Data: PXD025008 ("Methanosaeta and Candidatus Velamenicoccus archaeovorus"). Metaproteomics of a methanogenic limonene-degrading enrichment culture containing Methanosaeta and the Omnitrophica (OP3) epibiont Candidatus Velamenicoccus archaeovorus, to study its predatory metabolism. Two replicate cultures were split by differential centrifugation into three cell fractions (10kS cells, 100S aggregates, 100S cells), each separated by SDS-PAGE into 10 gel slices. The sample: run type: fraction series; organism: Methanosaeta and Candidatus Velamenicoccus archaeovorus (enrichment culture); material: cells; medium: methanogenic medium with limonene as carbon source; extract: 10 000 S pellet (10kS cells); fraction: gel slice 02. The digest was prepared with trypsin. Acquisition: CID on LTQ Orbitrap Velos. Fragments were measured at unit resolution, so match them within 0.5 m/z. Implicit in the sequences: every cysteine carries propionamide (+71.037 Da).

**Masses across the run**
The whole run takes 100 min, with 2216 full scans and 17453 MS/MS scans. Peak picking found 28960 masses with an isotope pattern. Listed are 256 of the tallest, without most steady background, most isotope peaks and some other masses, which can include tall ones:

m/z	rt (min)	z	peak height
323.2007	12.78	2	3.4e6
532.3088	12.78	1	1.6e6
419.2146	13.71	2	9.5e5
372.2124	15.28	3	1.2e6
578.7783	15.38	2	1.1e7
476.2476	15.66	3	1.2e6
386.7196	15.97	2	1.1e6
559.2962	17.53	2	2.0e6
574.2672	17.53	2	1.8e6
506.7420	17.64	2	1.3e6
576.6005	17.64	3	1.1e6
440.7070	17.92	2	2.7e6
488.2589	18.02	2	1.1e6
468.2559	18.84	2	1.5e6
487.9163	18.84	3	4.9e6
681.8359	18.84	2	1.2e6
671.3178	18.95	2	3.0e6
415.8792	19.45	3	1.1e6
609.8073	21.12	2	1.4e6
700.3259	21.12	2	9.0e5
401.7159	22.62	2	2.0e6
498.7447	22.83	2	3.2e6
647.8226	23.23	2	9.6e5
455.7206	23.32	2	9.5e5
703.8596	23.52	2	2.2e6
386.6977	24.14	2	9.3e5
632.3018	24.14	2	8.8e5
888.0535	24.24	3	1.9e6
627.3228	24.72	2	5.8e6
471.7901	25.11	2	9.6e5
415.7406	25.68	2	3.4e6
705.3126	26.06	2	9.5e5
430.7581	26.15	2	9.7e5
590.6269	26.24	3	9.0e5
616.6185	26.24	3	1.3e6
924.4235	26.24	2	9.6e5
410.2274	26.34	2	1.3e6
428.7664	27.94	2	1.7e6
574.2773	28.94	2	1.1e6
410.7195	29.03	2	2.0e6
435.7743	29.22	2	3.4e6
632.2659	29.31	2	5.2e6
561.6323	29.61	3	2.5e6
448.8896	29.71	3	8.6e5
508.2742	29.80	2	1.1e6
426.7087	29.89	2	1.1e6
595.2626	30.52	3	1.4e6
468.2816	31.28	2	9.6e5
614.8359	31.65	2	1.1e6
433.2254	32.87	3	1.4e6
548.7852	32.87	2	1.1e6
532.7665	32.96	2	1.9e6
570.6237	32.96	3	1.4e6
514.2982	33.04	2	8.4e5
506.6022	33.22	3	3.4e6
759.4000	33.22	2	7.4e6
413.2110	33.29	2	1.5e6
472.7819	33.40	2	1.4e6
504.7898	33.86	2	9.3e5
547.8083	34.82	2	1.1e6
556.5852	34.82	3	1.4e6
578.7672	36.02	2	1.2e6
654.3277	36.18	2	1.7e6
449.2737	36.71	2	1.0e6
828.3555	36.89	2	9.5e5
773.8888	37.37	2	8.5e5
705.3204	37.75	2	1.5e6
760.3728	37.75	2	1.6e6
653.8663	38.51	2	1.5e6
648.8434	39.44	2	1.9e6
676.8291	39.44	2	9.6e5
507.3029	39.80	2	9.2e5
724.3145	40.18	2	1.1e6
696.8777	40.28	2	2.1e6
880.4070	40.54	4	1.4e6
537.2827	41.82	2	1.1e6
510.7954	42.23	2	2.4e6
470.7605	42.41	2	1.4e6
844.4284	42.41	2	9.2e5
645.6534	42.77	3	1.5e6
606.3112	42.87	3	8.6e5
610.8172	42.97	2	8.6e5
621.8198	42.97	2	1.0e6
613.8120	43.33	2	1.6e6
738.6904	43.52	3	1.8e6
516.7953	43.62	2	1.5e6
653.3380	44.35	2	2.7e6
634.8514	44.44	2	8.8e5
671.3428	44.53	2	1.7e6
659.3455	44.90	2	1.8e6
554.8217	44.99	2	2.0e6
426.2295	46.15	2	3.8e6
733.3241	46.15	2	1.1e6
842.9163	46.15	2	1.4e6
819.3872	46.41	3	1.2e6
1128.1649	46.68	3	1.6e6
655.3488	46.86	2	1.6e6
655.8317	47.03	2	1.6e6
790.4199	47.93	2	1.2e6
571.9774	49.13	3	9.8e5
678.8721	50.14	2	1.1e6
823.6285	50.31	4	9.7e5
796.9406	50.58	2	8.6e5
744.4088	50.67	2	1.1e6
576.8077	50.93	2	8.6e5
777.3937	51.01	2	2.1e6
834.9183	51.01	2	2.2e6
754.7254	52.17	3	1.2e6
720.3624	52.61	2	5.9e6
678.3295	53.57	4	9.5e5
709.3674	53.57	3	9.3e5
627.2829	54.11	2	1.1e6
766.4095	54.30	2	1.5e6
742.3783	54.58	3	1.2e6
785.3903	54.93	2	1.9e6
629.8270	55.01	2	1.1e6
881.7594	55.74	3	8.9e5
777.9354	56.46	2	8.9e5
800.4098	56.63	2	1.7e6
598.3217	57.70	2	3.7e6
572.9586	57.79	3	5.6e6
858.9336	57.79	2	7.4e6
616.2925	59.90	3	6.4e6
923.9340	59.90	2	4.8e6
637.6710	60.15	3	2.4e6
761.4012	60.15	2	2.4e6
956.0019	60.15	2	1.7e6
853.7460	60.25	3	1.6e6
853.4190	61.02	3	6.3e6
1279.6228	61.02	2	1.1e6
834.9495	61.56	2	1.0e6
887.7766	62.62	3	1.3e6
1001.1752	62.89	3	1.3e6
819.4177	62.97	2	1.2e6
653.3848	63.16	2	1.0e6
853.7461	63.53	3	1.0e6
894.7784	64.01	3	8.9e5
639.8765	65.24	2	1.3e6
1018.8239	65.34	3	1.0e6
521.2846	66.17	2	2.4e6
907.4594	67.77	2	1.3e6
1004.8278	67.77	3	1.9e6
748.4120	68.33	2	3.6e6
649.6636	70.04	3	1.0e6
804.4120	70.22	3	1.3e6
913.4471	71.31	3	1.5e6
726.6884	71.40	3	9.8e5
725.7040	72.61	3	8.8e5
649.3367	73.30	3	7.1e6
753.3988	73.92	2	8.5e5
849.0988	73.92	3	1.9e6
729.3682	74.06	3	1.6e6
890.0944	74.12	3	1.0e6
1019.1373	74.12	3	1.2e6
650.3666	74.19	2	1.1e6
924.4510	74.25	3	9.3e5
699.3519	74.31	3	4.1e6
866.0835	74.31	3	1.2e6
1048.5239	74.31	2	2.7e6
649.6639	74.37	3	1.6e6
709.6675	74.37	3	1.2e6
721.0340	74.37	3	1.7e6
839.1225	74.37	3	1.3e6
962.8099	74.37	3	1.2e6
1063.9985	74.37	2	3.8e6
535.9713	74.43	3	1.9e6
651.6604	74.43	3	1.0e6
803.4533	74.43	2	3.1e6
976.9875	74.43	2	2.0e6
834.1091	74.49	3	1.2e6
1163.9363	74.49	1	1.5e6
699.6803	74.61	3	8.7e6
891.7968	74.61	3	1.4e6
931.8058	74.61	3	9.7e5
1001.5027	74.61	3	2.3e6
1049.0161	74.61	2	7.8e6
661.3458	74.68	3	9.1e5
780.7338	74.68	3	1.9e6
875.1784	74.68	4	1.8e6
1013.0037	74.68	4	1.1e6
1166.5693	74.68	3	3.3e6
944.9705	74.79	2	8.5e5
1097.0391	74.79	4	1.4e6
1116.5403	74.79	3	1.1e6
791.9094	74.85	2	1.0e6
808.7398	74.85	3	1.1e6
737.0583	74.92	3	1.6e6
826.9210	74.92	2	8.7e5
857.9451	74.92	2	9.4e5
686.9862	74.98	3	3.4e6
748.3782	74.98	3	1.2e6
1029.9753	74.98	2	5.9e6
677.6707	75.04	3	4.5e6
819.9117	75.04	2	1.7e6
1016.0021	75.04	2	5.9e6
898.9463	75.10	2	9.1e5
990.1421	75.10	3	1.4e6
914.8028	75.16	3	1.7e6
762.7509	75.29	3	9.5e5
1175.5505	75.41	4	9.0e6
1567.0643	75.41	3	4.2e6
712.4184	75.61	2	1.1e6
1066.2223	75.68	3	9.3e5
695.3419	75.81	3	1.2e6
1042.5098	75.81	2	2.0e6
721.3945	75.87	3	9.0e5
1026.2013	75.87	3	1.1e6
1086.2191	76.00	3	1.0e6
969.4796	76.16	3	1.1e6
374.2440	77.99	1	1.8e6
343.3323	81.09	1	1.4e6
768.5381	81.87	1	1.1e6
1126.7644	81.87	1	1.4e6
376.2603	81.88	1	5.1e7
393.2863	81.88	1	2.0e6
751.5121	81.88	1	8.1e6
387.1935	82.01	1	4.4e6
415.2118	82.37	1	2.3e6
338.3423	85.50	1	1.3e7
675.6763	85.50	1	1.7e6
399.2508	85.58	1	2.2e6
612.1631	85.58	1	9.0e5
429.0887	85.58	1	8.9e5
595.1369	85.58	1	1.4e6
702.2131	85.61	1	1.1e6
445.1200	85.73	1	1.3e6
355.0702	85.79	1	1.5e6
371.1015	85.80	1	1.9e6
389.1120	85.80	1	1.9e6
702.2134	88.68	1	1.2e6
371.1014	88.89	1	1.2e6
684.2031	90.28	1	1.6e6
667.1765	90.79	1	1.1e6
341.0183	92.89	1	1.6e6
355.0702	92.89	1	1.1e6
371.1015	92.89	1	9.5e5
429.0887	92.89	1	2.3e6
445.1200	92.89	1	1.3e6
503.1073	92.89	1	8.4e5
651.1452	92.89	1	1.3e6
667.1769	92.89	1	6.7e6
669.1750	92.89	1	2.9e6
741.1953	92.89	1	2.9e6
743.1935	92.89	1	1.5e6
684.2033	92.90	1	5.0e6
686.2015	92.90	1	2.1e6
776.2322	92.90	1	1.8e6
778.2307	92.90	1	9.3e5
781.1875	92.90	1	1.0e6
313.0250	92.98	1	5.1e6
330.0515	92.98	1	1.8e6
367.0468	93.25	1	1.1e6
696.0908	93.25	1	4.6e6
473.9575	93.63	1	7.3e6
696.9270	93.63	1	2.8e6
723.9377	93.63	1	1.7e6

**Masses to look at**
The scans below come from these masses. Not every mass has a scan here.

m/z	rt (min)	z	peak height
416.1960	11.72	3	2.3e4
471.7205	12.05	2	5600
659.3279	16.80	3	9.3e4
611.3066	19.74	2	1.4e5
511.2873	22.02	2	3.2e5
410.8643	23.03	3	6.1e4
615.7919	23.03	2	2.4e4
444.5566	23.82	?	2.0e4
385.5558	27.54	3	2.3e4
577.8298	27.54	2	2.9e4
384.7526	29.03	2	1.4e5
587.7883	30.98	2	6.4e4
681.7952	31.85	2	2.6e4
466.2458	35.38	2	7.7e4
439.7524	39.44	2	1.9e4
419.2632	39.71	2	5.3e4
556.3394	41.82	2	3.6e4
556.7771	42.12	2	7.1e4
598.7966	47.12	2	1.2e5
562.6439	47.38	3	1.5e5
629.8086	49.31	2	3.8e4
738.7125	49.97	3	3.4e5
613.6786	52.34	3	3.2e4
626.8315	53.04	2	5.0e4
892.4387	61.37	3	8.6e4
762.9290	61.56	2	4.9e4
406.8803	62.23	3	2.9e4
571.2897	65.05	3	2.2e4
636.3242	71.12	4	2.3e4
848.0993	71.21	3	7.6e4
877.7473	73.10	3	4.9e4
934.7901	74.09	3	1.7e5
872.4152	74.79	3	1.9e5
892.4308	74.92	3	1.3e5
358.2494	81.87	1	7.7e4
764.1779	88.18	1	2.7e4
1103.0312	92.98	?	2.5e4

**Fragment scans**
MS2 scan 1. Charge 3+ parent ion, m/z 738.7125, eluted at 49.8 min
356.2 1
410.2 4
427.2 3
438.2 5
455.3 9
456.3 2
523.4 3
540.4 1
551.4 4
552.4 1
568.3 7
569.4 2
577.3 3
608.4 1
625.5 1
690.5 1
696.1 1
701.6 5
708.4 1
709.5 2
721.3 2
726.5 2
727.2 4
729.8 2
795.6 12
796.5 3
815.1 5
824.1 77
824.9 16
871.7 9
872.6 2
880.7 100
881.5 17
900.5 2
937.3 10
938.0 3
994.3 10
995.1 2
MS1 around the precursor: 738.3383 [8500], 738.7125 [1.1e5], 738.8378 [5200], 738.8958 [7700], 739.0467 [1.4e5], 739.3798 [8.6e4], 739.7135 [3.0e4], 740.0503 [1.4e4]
Assignments:
b5-NH3	438.2
b5	455.3
b5 M+1	456.3
b6-NH3	551.4
b6-NH3 M+1	552.4
b6	568.3
b6 M+1	569.4
y12²⁺	701.6
b8	726.5
y14²⁺	795.6
y15²⁺	824.1
y16-H2O²⁺	871.7
y16²⁺	880.7
y17²⁺	937.3
y18²⁺	994.3
ID: AGVNIIGTSPESIDIAEDREK
Est. probability: 0.90

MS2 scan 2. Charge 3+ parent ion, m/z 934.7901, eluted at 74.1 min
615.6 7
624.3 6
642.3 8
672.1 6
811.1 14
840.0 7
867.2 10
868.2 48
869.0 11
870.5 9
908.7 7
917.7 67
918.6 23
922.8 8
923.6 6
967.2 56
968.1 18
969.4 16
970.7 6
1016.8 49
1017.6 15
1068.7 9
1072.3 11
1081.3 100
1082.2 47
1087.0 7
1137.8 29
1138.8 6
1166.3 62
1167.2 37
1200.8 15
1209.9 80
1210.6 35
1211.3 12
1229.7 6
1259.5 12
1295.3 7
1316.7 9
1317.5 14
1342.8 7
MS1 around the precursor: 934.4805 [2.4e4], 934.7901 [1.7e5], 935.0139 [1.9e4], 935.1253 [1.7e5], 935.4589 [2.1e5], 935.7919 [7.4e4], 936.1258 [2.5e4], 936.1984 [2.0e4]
Assignments:
y10²⁺	615.6
b7-H2O	624.3
b7	642.3
y13²⁺	811.1
y22³⁺	840.0
y14²⁺	868.2
b9	870.5
y15²⁺	917.7
y16²⁺	967.2
b10	969.4
y17²⁺	1016.8
b11	1068.7
y18-H2O²⁺	1072.3
y18²⁺	1081.3
y19²⁺	1137.8
y20²⁺	1166.3
y21-H2O²⁺	1200.8
y21²⁺	1209.9
y10	1229.7
y22²⁺	1259.5
y23²⁺	1316.7
y11	1342.8
ID: GIDVSGIEVVVNYDLPEDAENYVHR
Est. probability: 0.99

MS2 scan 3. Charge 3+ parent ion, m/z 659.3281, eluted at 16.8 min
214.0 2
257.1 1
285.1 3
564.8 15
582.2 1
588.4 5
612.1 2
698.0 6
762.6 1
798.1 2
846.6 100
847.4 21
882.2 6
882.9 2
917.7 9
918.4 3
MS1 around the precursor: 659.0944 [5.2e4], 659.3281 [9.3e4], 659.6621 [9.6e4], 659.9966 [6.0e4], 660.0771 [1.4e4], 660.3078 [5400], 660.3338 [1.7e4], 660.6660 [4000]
Assignments:
b3	214.0
b4	285.1
y15³⁺	564.8
b7	582.2
y16³⁺	588.4
y17³⁺	612.1
y12²⁺	698.0
y15²⁺	846.6
y16²⁺	882.2
y17²⁺	917.7
ID: AAAAPAEPQPQPQEDAKEK
Est. probability: 0.90

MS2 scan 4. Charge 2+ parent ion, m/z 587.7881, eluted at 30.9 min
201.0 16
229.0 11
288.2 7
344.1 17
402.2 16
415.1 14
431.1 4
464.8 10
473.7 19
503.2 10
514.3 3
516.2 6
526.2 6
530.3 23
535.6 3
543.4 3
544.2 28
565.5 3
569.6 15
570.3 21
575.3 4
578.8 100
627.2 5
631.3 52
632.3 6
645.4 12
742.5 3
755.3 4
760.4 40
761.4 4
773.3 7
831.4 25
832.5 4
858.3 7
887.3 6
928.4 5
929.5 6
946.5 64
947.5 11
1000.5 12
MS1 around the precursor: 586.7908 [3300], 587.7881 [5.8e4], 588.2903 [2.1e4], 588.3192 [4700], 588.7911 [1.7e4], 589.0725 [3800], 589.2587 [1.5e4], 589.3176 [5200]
Assignments:
a2	201.0
b2	229.0
y2	288.2
b3	344.1
y3	402.2
b4	415.1
y8-H2O²⁺	464.8
y8²⁺	473.7
a5	516.2
b5-H2O	526.2
y4	530.3
b5	544.2
precursor-H2O²⁺	578.8
b6-H2O	627.2
y5	631.3
y5 M+1	632.3
b6	645.4
b7-H2O	755.3
y6	760.4
y6 M+1	761.4
b7	773.3
y7	831.4
y7 M+1	832.5
b8	887.3
y8-H2O	928.4
y8-NH3	929.5
y8	946.5
y8 M+1	947.5
b9	1000.5
ID: DIDAETQNLR
Est. probability: 0.99

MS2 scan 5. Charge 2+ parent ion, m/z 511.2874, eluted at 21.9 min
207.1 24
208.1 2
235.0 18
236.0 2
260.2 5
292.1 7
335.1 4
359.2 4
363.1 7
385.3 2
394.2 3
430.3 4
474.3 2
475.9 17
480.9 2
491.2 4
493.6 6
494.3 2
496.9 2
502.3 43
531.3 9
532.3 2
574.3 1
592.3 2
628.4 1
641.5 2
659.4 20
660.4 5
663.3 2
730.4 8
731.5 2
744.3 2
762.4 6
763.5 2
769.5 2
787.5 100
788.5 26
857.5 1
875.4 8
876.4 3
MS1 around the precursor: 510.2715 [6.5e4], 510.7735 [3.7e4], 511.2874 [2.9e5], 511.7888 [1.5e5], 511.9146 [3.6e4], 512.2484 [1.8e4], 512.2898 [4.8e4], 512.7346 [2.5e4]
Assignments:
a2	207.1
b2	235.0
y2	260.2
b3	292.1
a4	335.1
y3	359.2
b4	363.1
y8²⁺	394.2
y4	430.3
y9²⁺	475.9
b5	491.2
precursor-H2O²⁺	502.3
y5	531.3
y5 M+1	532.3
y6	659.4
y6 M+1	660.4
b7	663.3
y7	730.4
y7 M+1	731.5
b8-H2O	744.3
b8	762.4
b8 M+1	763.5
y8-H2O	769.5
y8	787.5
y8 M+1	788.5
b9	875.4
b9 M+1	876.4
ID: AYGAQTAVIK
Est. probability: 0.99

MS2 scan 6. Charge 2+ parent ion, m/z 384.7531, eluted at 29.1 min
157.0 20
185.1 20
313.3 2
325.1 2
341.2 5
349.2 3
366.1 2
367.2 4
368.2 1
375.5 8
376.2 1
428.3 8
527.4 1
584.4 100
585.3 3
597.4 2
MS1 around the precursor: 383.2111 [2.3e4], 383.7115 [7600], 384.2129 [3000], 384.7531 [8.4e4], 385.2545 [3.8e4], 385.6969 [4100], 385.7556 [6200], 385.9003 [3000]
Assignments:
a2	157.0
b2	185.1
b4	341.2
y7²⁺	349.2
precursor-H2O²⁺	375.5
y4	428.3
y6	584.4
y6 M+1	585.3
ID: AIGVPLAK
Est. probability: 0.98

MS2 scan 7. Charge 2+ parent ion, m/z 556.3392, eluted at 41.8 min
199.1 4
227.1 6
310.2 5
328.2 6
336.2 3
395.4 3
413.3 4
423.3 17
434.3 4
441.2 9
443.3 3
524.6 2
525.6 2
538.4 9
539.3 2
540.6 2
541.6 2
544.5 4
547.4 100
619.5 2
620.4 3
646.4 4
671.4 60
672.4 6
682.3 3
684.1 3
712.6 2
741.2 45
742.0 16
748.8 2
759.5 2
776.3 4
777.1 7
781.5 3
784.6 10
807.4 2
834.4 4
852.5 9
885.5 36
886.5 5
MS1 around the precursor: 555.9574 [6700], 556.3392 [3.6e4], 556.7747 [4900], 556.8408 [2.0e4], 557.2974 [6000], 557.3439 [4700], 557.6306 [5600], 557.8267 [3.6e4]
Assignments:
a2	199.1
b2	227.1
b3-H2O	310.2
b3	328.2
y6²⁺	336.2
a4	413.3
b4-H2O	423.3
b4	441.2
y8²⁺	443.3
b5	538.4
b5 M+1	539.3
precursor-H2O²⁺	547.4
y6	671.4
y6 M+1	672.4
y7	784.6
y8	885.5
y8 M+1	886.5
ID: LLTLPAEVQK
Est. probability: 0.80

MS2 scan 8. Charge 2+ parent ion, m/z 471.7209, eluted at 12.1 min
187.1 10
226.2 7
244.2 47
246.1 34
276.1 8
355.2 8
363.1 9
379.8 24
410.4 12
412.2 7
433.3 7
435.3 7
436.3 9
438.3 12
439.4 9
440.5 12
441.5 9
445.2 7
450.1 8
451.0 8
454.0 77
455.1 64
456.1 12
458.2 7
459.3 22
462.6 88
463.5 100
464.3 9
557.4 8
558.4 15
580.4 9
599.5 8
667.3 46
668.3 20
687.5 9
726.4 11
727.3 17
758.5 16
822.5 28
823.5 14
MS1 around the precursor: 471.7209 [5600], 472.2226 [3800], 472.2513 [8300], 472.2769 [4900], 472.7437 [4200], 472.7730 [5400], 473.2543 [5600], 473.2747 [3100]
Assignments:
b2	276.1
b3	363.1
y4	438.3
precursor-H2O²⁺	462.6
y6	580.4
y7	667.3
y7 M+1	668.3
ID: CTSAAGSFK
Est. probability: 0.90

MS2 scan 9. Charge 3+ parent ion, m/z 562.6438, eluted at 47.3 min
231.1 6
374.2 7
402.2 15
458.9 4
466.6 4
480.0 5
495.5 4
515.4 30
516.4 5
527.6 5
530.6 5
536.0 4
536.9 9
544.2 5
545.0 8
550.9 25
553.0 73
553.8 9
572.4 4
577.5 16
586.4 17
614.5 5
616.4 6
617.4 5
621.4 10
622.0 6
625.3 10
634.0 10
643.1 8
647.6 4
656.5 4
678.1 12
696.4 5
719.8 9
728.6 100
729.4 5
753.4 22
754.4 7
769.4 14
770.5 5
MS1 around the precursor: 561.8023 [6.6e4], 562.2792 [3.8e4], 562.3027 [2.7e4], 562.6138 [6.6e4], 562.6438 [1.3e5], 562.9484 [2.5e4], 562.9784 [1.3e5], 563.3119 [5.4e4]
Assignments:
b2	231.1
y3	402.2
y4	515.4
y4 M+1	516.4
b9²⁺	536.9
b10-H2O²⁺	577.5
b10²⁺	586.4
y5	614.5
y10²⁺	621.4
b11-H2O²⁺	634.0
b11²⁺	643.1
y11²⁺	678.1
b6-H2O	696.4
y12²⁺ or y6	728.6
ID: TETLLRDENVLLNR
Est. probability: 0.99

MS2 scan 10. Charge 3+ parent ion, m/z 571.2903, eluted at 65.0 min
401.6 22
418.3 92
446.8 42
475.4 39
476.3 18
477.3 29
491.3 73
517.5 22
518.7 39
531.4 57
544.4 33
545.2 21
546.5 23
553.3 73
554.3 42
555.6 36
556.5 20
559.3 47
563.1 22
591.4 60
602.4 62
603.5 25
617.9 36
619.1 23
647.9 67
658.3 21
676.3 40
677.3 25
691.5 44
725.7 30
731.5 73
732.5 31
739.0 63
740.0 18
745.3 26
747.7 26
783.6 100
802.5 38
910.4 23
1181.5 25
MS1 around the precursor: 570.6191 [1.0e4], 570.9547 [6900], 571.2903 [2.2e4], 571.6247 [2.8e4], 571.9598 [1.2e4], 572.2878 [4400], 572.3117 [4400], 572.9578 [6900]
Assignments:
y8²⁺	401.6
y4	418.3
b8-H2O²⁺	446.8
y9²⁺	475.4
b9²⁺	491.3
y10²⁺	518.7
y5	531.4
b11²⁺	591.4
y6	602.4
y6 M+1	603.5
b12²⁺	647.9
b6-H2O	658.3
b6	676.3
b13²⁺	691.5
y7	731.5
y7 M+1	732.5
b7-H2O	745.3
y14²⁺ or b14²⁺	747.7
b15²⁺	783.6
y8	802.5
b8	910.4
b11	1181.5
ID: MSQESLSFAEALSLAK
Est. probability: 0.99

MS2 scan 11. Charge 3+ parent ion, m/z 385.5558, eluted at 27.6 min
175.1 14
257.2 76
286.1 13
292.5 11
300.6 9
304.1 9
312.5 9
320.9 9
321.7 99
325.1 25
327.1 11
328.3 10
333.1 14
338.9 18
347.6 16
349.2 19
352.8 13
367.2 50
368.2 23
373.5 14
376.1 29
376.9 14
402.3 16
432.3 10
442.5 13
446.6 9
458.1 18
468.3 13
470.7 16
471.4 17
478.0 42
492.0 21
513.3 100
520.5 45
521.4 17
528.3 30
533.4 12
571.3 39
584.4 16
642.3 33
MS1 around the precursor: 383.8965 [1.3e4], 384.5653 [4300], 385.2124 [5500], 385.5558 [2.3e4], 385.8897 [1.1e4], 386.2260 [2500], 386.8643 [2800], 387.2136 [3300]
Assignments:
y5²⁺	257.2
b5²⁺	286.1
b6²⁺	321.7
y7²⁺	349.2
b4	458.1
y9²⁺	471.4
y5	513.3
b5	571.3
y6	584.4
b6	642.3
ID: RGDELAPGVLK
Est. probability: 0.90

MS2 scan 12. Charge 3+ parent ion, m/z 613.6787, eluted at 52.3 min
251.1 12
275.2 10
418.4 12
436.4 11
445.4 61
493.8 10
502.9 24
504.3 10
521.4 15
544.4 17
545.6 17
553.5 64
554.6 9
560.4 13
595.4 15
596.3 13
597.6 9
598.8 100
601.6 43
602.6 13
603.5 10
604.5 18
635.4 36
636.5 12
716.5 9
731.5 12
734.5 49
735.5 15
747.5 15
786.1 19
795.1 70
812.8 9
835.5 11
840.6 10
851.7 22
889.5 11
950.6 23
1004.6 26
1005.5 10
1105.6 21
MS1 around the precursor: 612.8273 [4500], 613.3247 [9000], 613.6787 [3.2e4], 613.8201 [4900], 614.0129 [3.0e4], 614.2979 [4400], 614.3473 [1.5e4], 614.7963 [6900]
Assignments:
b2	251.1
y2	275.2
b8²⁺	418.4
y8-H2O²⁺	436.4
y8²⁺	445.4
y9-H2O²⁺	493.8
y9²⁺	502.9
b10²⁺ or b5-H2O	504.3
y10-H2O²⁺	544.4
y10²⁺	553.5
b6	635.4
b6 M+1	636.5
b7-H2O or b14-H2O²⁺	716.5
y6	731.5
b7	734.5
b7 M+1	735.5
y15-H2O²⁺	786.1
y15²⁺	795.1
b8	835.5
y16²⁺	851.7
y8	889.5
b9	950.6
y9	1004.6
y9 M+1	1005.5
y10	1105.6
ID: HLAISLVTN(+0.98)GTLLDDKK
Est. probability: 0.99

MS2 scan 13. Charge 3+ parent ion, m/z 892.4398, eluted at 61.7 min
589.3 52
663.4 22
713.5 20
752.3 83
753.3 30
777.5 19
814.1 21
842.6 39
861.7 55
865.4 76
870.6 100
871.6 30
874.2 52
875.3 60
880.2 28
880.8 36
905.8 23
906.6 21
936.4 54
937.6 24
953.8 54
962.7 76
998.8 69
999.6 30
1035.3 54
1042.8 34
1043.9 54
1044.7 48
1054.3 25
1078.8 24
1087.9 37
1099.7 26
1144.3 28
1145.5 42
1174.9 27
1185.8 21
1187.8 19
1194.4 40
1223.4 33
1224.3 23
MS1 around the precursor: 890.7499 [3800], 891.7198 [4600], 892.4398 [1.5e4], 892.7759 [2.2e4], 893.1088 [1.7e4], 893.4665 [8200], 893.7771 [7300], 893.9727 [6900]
Assignments:
y5	589.3
y6	752.3
y6 M+1	753.3
b16²⁺	814.1
y7	865.4
b17²⁺	870.6
y16²⁺	875.3
b18²⁺	905.8
y8	936.4
y8 M+1	937.6
b19²⁺	962.7
b20²⁺	1043.9
y20²⁺	1054.3
b21²⁺	1087.9
b22²⁺	1144.3
b23²⁺	1194.4
ID: AFVHLEAGTGDGLEDNLALYSNVNR
Est. probability: 0.90

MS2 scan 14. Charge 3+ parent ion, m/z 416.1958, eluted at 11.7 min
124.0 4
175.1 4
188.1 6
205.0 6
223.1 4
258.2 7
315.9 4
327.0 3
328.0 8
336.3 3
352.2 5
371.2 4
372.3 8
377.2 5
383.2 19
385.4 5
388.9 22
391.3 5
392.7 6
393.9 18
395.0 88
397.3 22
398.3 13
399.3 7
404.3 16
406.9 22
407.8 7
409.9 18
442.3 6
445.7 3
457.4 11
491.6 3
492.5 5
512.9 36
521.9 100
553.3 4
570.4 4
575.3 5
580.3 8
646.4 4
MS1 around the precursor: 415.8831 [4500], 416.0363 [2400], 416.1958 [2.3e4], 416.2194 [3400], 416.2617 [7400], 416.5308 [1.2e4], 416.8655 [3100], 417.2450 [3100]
Assignments:
b2	205.0
y6²⁺	336.3
y3	371.2
y10³⁺	397.3
y4	442.3
y8²⁺	457.4
y9-H2O²⁺	512.9
y9²⁺	521.9
y5	570.4
ID: GM(+15.99)EELTQASHK
Est. probability: 0.99

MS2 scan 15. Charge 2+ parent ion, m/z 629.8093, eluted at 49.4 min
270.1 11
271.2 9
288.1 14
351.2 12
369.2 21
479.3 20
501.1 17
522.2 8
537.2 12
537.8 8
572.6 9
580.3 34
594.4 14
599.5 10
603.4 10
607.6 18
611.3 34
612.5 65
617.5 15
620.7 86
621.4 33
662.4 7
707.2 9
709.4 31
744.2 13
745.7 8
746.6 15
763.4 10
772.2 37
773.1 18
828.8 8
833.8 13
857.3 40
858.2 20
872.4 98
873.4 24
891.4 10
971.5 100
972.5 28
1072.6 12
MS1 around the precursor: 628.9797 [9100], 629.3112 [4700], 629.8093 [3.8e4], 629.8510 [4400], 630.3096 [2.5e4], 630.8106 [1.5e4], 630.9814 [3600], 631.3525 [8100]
Assignments:
b2-H2O	270.1
b2	288.1
y3	351.2
b3-H2O	369.2
y5	479.3
a4	522.2
y6	580.3
precursor-H2O²⁺	620.7
b5-NH3	662.4
y7	709.4
y8	872.4
y8 M+1	873.4
y9	971.5
y9 M+1	972.5
y10	1072.6
ID: WTVYETGAFGK
Est. probability: 0.99

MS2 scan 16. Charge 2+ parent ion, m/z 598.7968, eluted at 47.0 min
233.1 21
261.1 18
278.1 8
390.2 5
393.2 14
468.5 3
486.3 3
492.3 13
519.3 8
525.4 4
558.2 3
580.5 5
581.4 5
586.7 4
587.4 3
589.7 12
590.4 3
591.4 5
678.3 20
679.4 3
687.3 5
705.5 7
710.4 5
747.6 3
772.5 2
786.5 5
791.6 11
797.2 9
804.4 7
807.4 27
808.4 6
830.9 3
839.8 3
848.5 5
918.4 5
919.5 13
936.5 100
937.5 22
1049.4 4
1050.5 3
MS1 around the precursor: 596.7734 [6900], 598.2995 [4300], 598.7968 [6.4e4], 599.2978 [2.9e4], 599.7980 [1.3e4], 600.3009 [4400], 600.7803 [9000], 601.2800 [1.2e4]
Assignments:
a2	233.1
b2 or y2-NH3	261.1
y2	278.1
b3	390.2
y3	393.2
y4	492.3
b4	519.3
y9²⁺	525.4
precursor-H2O²⁺	589.7
y5	591.4
y6	678.3
y6 M+1	679.4
b6-H2O	687.3
b6	705.5
b7-H2O	786.5
b7	804.4
y7	807.4
y7 M+1	808.4
y8-H2O	918.4
b8	919.5
y8	936.5
y8 M+1	937.5
y9	1049.4
b9	1050.5
ID: FLEESVVDMK
Est. probability: 0.99

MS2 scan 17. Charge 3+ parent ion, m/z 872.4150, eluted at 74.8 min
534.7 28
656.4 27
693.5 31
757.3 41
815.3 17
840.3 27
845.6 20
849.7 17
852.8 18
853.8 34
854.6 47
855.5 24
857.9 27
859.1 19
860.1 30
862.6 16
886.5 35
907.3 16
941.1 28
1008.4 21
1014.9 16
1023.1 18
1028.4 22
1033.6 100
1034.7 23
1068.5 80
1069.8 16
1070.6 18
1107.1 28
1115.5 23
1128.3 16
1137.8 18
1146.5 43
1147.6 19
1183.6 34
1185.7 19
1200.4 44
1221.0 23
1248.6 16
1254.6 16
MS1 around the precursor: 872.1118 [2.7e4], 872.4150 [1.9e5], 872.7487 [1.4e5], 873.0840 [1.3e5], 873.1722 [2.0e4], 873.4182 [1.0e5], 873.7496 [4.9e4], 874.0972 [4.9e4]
Assignments:
y5	693.5
y14²⁺	860.1
y17²⁺	1023.1
b9	1028.4
y8	1068.5
y19²⁺	1137.8
y9	1183.6
b21²⁺	1221.0
b11	1248.6
y10	1254.6
ID: LDIDNPQTMGYLADPDYYLEIR
Est. probability: 0.90

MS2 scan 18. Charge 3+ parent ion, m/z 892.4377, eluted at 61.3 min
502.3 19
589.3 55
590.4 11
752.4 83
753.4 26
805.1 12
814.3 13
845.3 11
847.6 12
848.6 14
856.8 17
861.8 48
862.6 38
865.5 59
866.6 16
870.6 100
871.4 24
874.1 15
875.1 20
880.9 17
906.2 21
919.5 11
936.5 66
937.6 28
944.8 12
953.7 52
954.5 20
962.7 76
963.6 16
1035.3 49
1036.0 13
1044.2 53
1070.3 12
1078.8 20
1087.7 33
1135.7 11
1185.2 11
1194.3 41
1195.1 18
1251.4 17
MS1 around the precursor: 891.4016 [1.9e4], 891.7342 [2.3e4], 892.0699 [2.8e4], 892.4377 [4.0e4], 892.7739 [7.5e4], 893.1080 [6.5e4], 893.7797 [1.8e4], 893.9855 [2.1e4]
The same precursor as scan 13 and at about the same time. Recurring here: that scan's b19²⁺, b20²⁺, b21²⁺, b23²⁺, y5, y6, y7 and y8.
Assignments:
y4	502.3
y5	589.3
y5 M+1	590.4
y6	752.4
y6 M+1	753.4
b16-H2O²⁺	805.1
y7	865.5
y7 M+1	866.6
b17²⁺	870.6
b18²⁺	906.2
y8-NH3	919.5
y8	936.5
y8 M+1	937.6
b19²⁺	962.7
b20-H2O²⁺	1035.3
b20²⁺	1044.2
b21-H2O²⁺	1078.8
b21²⁺	1087.7
b22-H2O²⁺	1135.7
b23-H2O²⁺	1185.2
b23²⁺	1194.3
b24²⁺	1251.4
ID: AFVHLEAGTGDGLEDNLALYSNVNR
Est. probability: 0.90

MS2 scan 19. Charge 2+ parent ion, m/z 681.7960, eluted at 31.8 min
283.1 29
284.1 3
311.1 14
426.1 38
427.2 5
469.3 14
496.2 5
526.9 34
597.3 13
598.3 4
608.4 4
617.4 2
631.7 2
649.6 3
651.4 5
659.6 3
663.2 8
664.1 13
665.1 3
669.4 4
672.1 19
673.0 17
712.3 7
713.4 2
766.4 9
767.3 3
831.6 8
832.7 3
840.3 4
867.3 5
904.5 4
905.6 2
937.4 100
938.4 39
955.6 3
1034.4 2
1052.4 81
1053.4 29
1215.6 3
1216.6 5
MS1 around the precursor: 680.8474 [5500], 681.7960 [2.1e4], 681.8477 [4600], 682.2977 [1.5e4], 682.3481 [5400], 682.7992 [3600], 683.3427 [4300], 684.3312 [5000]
Assignments:
a2	283.1
b2	311.1
b3	426.1
b3 M+1	427.2
y8²⁺	469.3
y4	496.2
y9²⁺	526.9
y5	597.3
y5 M+1	598.3
y10²⁺	608.4
b5	651.4
y6	712.3
y6 M+1	713.4
b6	766.4
b6 M+1	767.3
y7	840.3
b7	867.3
y8	937.4
y8 M+1	938.4
y9-H2O	1034.4
y9	1052.4
y9 M+1	1053.4
y10	1215.6
b10	1216.6
ID: FYDPQDTGYEK
Est. probability: 0.99

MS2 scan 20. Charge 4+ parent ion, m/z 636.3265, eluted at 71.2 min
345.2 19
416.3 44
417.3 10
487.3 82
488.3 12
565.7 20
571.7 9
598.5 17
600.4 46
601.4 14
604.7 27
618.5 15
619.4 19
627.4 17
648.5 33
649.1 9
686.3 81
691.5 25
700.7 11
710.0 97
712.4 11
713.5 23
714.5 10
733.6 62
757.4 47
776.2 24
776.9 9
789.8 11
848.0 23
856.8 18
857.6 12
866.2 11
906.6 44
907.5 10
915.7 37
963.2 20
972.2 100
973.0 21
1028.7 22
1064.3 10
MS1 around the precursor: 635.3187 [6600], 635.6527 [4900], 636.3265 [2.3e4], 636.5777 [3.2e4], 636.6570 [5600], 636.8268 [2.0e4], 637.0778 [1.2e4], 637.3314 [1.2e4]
Assignments:
y3	345.2
y4	416.3
y4 M+1	417.3
y5	487.3
y5 M+1	488.3
y6	600.4
y6 M+1	601.4
y7	713.5
y7 M+1	714.5
y21³⁺	776.2
b15²⁺	866.2
b16-H2O²⁺	906.6
b16²⁺	915.7
b17²⁺	972.2
b18²⁺	1028.7
b19²⁺	1064.3
ID: SEMGYTDQKPLEYTSVILAAAVR
Est. probability: 0.90

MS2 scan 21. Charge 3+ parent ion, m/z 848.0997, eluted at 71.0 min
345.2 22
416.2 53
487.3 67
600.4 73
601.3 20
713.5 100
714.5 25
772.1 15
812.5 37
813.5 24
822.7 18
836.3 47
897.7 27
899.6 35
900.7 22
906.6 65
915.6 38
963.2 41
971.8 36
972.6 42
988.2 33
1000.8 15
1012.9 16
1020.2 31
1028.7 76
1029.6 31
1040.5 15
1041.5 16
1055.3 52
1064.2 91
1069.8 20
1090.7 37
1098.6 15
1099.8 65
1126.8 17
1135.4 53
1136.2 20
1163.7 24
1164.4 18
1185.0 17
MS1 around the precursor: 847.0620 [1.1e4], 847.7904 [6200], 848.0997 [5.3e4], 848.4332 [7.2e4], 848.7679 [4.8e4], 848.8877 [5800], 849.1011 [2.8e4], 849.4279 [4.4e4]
Same neutral mass as scan 20, at another charge and at about the same time. Shared peaks include that scan's b17²⁺, b18²⁺, b19²⁺, y3, y4, y5, y6 and y7.
Assignments:
y3	345.2
y4	416.2
y5	487.3
y6	600.4
y6 M+1	601.3
y7	713.5
y7 M+1	714.5
b13²⁺	772.1
y8	812.5
y8 M+1	813.5
b14²⁺	822.7
y9	899.6
y9 M+1	900.7
b16-H2O²⁺	906.6
b16²⁺	915.6
b17²⁺	971.8
y18²⁺	988.2
y10	1000.8
b18²⁺	1028.7
b9	1040.5
b19²⁺	1064.2
y19²⁺	1069.8
b20-H2O²⁺	1090.7
b20²⁺	1099.8
b21²⁺	1135.4
y11	1163.7
b22²⁺	1185.0
ID: SEMGYTDQKPLEYTSVILAAAVR
Est. probability: 0.99

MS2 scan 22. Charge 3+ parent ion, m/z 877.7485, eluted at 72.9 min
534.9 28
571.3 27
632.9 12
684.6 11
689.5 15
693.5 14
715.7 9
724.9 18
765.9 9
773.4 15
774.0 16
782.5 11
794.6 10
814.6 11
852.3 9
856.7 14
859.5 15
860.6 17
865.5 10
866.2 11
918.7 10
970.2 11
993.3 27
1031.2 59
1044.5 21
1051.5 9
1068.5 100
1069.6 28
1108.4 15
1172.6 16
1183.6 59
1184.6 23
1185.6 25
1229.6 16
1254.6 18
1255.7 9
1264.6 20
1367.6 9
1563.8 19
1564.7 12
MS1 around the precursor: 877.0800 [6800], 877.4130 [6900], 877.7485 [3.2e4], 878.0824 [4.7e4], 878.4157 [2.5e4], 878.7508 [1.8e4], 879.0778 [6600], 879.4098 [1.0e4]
Relative to scan 17, this peptide measures about 16.00 Da heavier. The peaks in common include scan 17's y5, y8, y9 and y10. Shifted by that mass, divided by the ion's charge: scan 17's b9 to 1044.5, b11 to 1264.6, y17²⁺ to 1031.2.
Assignments:
y8²⁺	534.9
b5	571.3
b11²⁺	632.9
y11²⁺	684.6
b12²⁺	689.5
y5	693.5
b13²⁺	724.9
y12²⁺	765.9
b14-H2O²⁺	773.4
b14²⁺	782.5
y13²⁺	794.6
y15²⁺	918.7
b17²⁺	970.2
y17²⁺	1031.2
b9	1044.5
b18²⁺ or y8-NH3	1051.5
y8	1068.5
y8 M+1	1069.6
b19²⁺	1108.4
b20²⁺	1172.6
y9	1183.6
y9 M+1	1184.6
y10	1254.6
y10 M+1	1255.7
b11	1264.6
y11	1367.6
b14	1563.8
b14 M+1	1564.7
ID: LDIDNPQTM(+15.99)GYLADPDYYLEIR
Est. probability: 0.90

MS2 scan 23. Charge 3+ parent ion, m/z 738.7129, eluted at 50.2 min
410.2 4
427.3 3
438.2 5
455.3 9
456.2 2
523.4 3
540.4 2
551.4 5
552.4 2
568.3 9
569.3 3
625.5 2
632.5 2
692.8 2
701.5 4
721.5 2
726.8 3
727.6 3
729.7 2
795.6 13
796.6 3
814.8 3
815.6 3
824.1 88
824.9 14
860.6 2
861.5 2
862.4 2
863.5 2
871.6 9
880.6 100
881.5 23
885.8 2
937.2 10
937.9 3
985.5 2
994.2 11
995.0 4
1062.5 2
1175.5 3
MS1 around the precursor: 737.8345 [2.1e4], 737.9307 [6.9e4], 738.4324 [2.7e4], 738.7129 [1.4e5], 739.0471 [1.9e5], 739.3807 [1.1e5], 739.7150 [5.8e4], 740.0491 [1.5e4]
The same precursor as scan 1 and at about the same time. Recurring here: scan 1's b5, b6, y12²⁺, y14²⁺, y15²⁺, y16²⁺, y17²⁺ and y18²⁺.
Assignments:
a5	427.3
b5-NH3	438.2
b5	455.3
b5 M+1	456.2
b6-NH3	551.4
b6-NH3 M+1	552.4
b6	568.3
b6 M+1	569.3
b7	625.5
y12²⁺	701.5
y14²⁺	795.6
y15²⁺	824.1
y16-H2O²⁺	871.6
y16²⁺	880.6
y17²⁺	937.2
y18²⁺	994.2
y10	1175.5
ID: AGVNIIGTSPESIDIAEDREK
Est. probability: 0.90

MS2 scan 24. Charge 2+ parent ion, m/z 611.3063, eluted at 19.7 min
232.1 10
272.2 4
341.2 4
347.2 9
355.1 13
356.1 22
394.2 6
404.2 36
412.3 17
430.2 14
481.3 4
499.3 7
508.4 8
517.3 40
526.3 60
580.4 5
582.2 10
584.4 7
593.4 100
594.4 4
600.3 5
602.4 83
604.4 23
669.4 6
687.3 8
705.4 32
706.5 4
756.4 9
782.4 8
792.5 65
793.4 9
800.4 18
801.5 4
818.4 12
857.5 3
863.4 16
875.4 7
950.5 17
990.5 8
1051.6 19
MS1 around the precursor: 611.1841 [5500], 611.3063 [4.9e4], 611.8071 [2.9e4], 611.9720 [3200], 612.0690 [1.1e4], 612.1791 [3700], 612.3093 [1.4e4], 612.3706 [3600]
Assignments:
y2	232.1
b3	272.2
b4-H2O	341.2
y3	347.2
y4	404.2
b5-H2O	412.3
b5	430.2
y5 or b6	517.3
y11²⁺	526.3
b7-H2O	600.3
precursor-H2O²⁺	602.4
y6	604.4
b8-H2O	687.3
y7	705.4
y7 M+1	706.5
y8	792.5
y8 M+1	793.4
b9-H2O	800.4
b9-H2O M+1	801.5
b9	818.4
b10-H2O	857.5
y9	863.4
b10	875.4
y10	950.5
b11	990.5
y11	1051.6
ID: AVTSASTSLGDGR
Est. probability: 0.99

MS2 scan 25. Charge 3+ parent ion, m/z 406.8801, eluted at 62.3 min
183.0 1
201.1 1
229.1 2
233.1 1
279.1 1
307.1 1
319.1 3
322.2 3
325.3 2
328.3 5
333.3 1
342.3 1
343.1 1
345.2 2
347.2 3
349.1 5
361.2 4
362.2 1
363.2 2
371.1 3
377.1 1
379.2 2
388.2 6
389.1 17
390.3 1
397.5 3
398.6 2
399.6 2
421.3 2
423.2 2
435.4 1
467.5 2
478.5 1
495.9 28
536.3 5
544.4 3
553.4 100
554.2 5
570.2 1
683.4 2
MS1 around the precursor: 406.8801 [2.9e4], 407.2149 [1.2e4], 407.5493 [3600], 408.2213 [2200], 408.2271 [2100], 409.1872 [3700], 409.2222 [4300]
Assignments:
b2	229.1
y2	322.2
y3	421.3
b4	423.2
y8²⁺	495.9
y9²⁺	553.4
ID: IDGHLFDVFR
Est. probability: 0.99

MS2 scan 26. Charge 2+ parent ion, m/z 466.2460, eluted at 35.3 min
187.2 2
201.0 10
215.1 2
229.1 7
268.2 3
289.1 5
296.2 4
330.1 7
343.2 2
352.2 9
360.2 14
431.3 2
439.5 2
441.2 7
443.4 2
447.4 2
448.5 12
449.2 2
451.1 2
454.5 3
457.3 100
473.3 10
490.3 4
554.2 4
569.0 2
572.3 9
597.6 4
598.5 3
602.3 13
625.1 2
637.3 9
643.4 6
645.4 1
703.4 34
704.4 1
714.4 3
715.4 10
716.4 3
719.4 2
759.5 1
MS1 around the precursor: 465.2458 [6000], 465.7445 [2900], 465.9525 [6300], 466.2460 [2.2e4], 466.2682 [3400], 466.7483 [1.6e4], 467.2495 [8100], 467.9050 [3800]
Assignments:
a2	201.0
b2	229.1
y2	289.1
b3	330.1
y6²⁺	352.2
y3	360.2
a4	431.3
b4-H2O	441.2
precursor-H2O²⁺	457.3
y4	473.3
b5	572.3
y5	602.3
b6	643.4
y6	703.4
y6 M+1	704.4
ID: DLTELANR
Est. probability: 0.99

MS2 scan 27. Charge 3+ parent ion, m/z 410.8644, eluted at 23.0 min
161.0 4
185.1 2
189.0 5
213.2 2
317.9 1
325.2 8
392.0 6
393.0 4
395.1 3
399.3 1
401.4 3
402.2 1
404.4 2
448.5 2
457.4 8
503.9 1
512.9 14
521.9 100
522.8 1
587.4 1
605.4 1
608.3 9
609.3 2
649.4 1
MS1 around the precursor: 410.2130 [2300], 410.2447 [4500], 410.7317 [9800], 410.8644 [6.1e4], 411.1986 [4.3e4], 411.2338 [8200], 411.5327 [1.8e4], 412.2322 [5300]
Against scan 14, the neutral mass is about 15.99 Da lighter. Recurring here: scan 14's y8²⁺ and y9²⁺. Shifted by that mass, divided by the ion's charge: that scan's b2 to 189.0, y10³⁺ to 392.0.
Assignments:
a2	161.0
b2	189.0
y10³⁺	392.0
b7²⁺	395.1
y8²⁺	457.4
y9-H2O²⁺	512.9
y9²⁺	521.9
ID: GMEELTQASHK
Est. probability: 0.90

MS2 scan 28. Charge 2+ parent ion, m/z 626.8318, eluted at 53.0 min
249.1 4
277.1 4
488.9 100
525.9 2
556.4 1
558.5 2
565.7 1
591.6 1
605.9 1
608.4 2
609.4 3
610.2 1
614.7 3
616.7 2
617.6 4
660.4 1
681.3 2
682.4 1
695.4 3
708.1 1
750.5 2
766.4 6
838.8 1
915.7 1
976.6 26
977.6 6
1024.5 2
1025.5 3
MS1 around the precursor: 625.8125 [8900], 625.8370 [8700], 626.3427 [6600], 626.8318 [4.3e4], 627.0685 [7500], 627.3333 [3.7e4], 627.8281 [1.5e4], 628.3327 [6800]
Assignments:
a2	249.1
b2	277.1
y8²⁺	488.9
y5	695.4
y6	766.4
y8	976.6
y8 M+1	977.6
ID: YLPIAEDIYR
Est. probability: 0.90

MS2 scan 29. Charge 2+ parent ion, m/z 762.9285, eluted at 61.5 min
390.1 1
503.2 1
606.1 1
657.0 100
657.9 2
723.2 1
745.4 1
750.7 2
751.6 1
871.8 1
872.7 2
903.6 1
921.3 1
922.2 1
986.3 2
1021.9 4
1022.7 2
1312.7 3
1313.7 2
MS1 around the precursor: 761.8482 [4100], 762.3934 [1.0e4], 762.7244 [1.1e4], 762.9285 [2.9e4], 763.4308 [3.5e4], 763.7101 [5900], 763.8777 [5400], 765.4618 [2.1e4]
Assignments:
y12²⁺	657.0
y12	1312.7
y12 M+1	1313.7
ID: LVPGEEIDLGIEIK
Est. probability: 0.60

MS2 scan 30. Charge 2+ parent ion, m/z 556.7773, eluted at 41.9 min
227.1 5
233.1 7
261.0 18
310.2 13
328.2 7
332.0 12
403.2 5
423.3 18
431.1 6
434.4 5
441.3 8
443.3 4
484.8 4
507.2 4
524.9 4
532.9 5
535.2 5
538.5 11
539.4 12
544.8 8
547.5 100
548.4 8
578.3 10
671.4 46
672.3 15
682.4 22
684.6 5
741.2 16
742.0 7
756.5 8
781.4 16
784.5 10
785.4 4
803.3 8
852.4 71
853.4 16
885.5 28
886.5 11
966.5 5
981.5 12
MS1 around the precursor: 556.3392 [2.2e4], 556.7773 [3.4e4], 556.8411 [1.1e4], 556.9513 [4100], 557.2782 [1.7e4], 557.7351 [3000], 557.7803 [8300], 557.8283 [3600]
Assignments:
a2	233.1
b2	261.0
y2	310.2
b3	332.0
a4	403.2
y3	423.3
b4	431.1
precursor-H2O²⁺	547.5
y5	682.4
y6	781.4
b7	803.3
y7	852.4
y7 M+1	853.4
b8	966.5
y8	981.5
ID: MEAVQMLYK
Est. probability: 0.99

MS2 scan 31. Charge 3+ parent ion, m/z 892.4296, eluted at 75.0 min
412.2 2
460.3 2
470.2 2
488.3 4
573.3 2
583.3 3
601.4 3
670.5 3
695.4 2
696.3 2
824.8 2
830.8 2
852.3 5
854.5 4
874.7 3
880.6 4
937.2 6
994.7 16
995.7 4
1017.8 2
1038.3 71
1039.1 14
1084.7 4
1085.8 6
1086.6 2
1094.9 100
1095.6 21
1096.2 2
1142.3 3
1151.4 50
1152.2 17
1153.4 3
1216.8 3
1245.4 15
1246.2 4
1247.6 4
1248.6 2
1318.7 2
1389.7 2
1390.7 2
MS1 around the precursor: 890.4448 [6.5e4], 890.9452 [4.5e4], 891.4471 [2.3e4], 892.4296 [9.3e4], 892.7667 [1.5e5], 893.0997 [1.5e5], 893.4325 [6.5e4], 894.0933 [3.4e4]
Assignments:
b5-H2O	470.2
b5	488.3
b6	601.4
y8	854.5
y18²⁺	937.2
y19²⁺	994.7
y20²⁺	1038.3
y10	1084.7
y21-H2O²⁺	1085.8
y21²⁺	1094.9
b22-H2O²⁺	1095.6
y22-H2O²⁺	1142.3
y22²⁺	1151.4
y23²⁺	1216.8
y24²⁺	1245.4
y11	1247.6
y11 M+1	1248.6
y12	1318.7
y13	1389.7
ID: GEGMILSDAVEAIAAYDDGTIDLHAK
Est. probability: 0.99

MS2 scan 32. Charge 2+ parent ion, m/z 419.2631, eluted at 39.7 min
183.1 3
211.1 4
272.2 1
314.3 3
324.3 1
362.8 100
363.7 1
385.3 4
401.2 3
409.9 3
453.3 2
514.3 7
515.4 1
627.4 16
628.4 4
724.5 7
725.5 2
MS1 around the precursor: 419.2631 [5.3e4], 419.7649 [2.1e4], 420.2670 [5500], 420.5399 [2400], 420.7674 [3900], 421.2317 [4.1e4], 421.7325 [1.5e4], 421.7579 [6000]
Assignments:
a2	183.1
b2	211.1
y2	272.2
y5²⁺	314.3
b3	324.3
y6²⁺	362.8
y3	385.3
b4	453.3
y4	514.3
y4 M+1	515.4
y5	627.4
y5 M+1	628.4
y6	724.5
y6 M+1	725.5
ID: IPLEIPR
Est. probability: 0.99

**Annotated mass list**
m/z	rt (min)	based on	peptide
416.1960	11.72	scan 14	GM(+15.99)EELTQASHK
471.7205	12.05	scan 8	CTSAAGSFK
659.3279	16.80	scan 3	AAAAPAEPQPQPQEDAKEK
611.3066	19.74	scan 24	AVTSASTSLGDGR
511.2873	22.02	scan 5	AYGAQTAVIK
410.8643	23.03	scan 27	GMEELTQASHK
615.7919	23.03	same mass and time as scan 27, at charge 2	GMEELTQASHK
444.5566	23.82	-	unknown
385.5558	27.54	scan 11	RGDELAPGVLK
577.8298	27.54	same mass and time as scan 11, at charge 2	RGDELAPGVLK
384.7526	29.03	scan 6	AIGVPLAK
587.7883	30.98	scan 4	DIDAETQNLR
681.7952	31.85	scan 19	FYDPQDTGYEK
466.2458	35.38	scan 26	DLTELANR
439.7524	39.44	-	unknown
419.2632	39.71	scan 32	IPLEIPR
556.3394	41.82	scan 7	LLTLPAEVQK (uncertain)
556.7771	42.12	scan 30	MEAVQMLYK
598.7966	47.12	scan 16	FLEESVVDMK
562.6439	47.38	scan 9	TETLLRDENVLLNR
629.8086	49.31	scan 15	WTVYETGAFGK
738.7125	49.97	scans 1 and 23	AGVNIIGTSPESIDIAEDREK
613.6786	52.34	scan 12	HLAISLVTN(+0.98)GTLLDDKK
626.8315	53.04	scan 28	YLPIAEDIYR
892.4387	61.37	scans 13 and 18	AFVHLEAGTGDGLEDNLALYSNVNR
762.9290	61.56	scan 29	LVPGEEIDLGIEIK (uncertain)
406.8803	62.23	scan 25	IDGHLFDVFR
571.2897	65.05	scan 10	MSQESLSFAEALSLAK
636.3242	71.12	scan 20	SEMGYTDQKPLEYTSVILAAAVR
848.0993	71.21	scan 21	SEMGYTDQKPLEYTSVILAAAVR
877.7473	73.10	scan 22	LDIDNPQTM(+15.99)GYLADPDYYLEIR
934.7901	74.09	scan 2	GIDVSGIEVVVNYDLPEDAENYVHR
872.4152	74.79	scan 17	LDIDNPQTMGYLADPDYYLEIR
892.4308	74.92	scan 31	GEGMILSDAVEAIAAYDDGTIDLHAK
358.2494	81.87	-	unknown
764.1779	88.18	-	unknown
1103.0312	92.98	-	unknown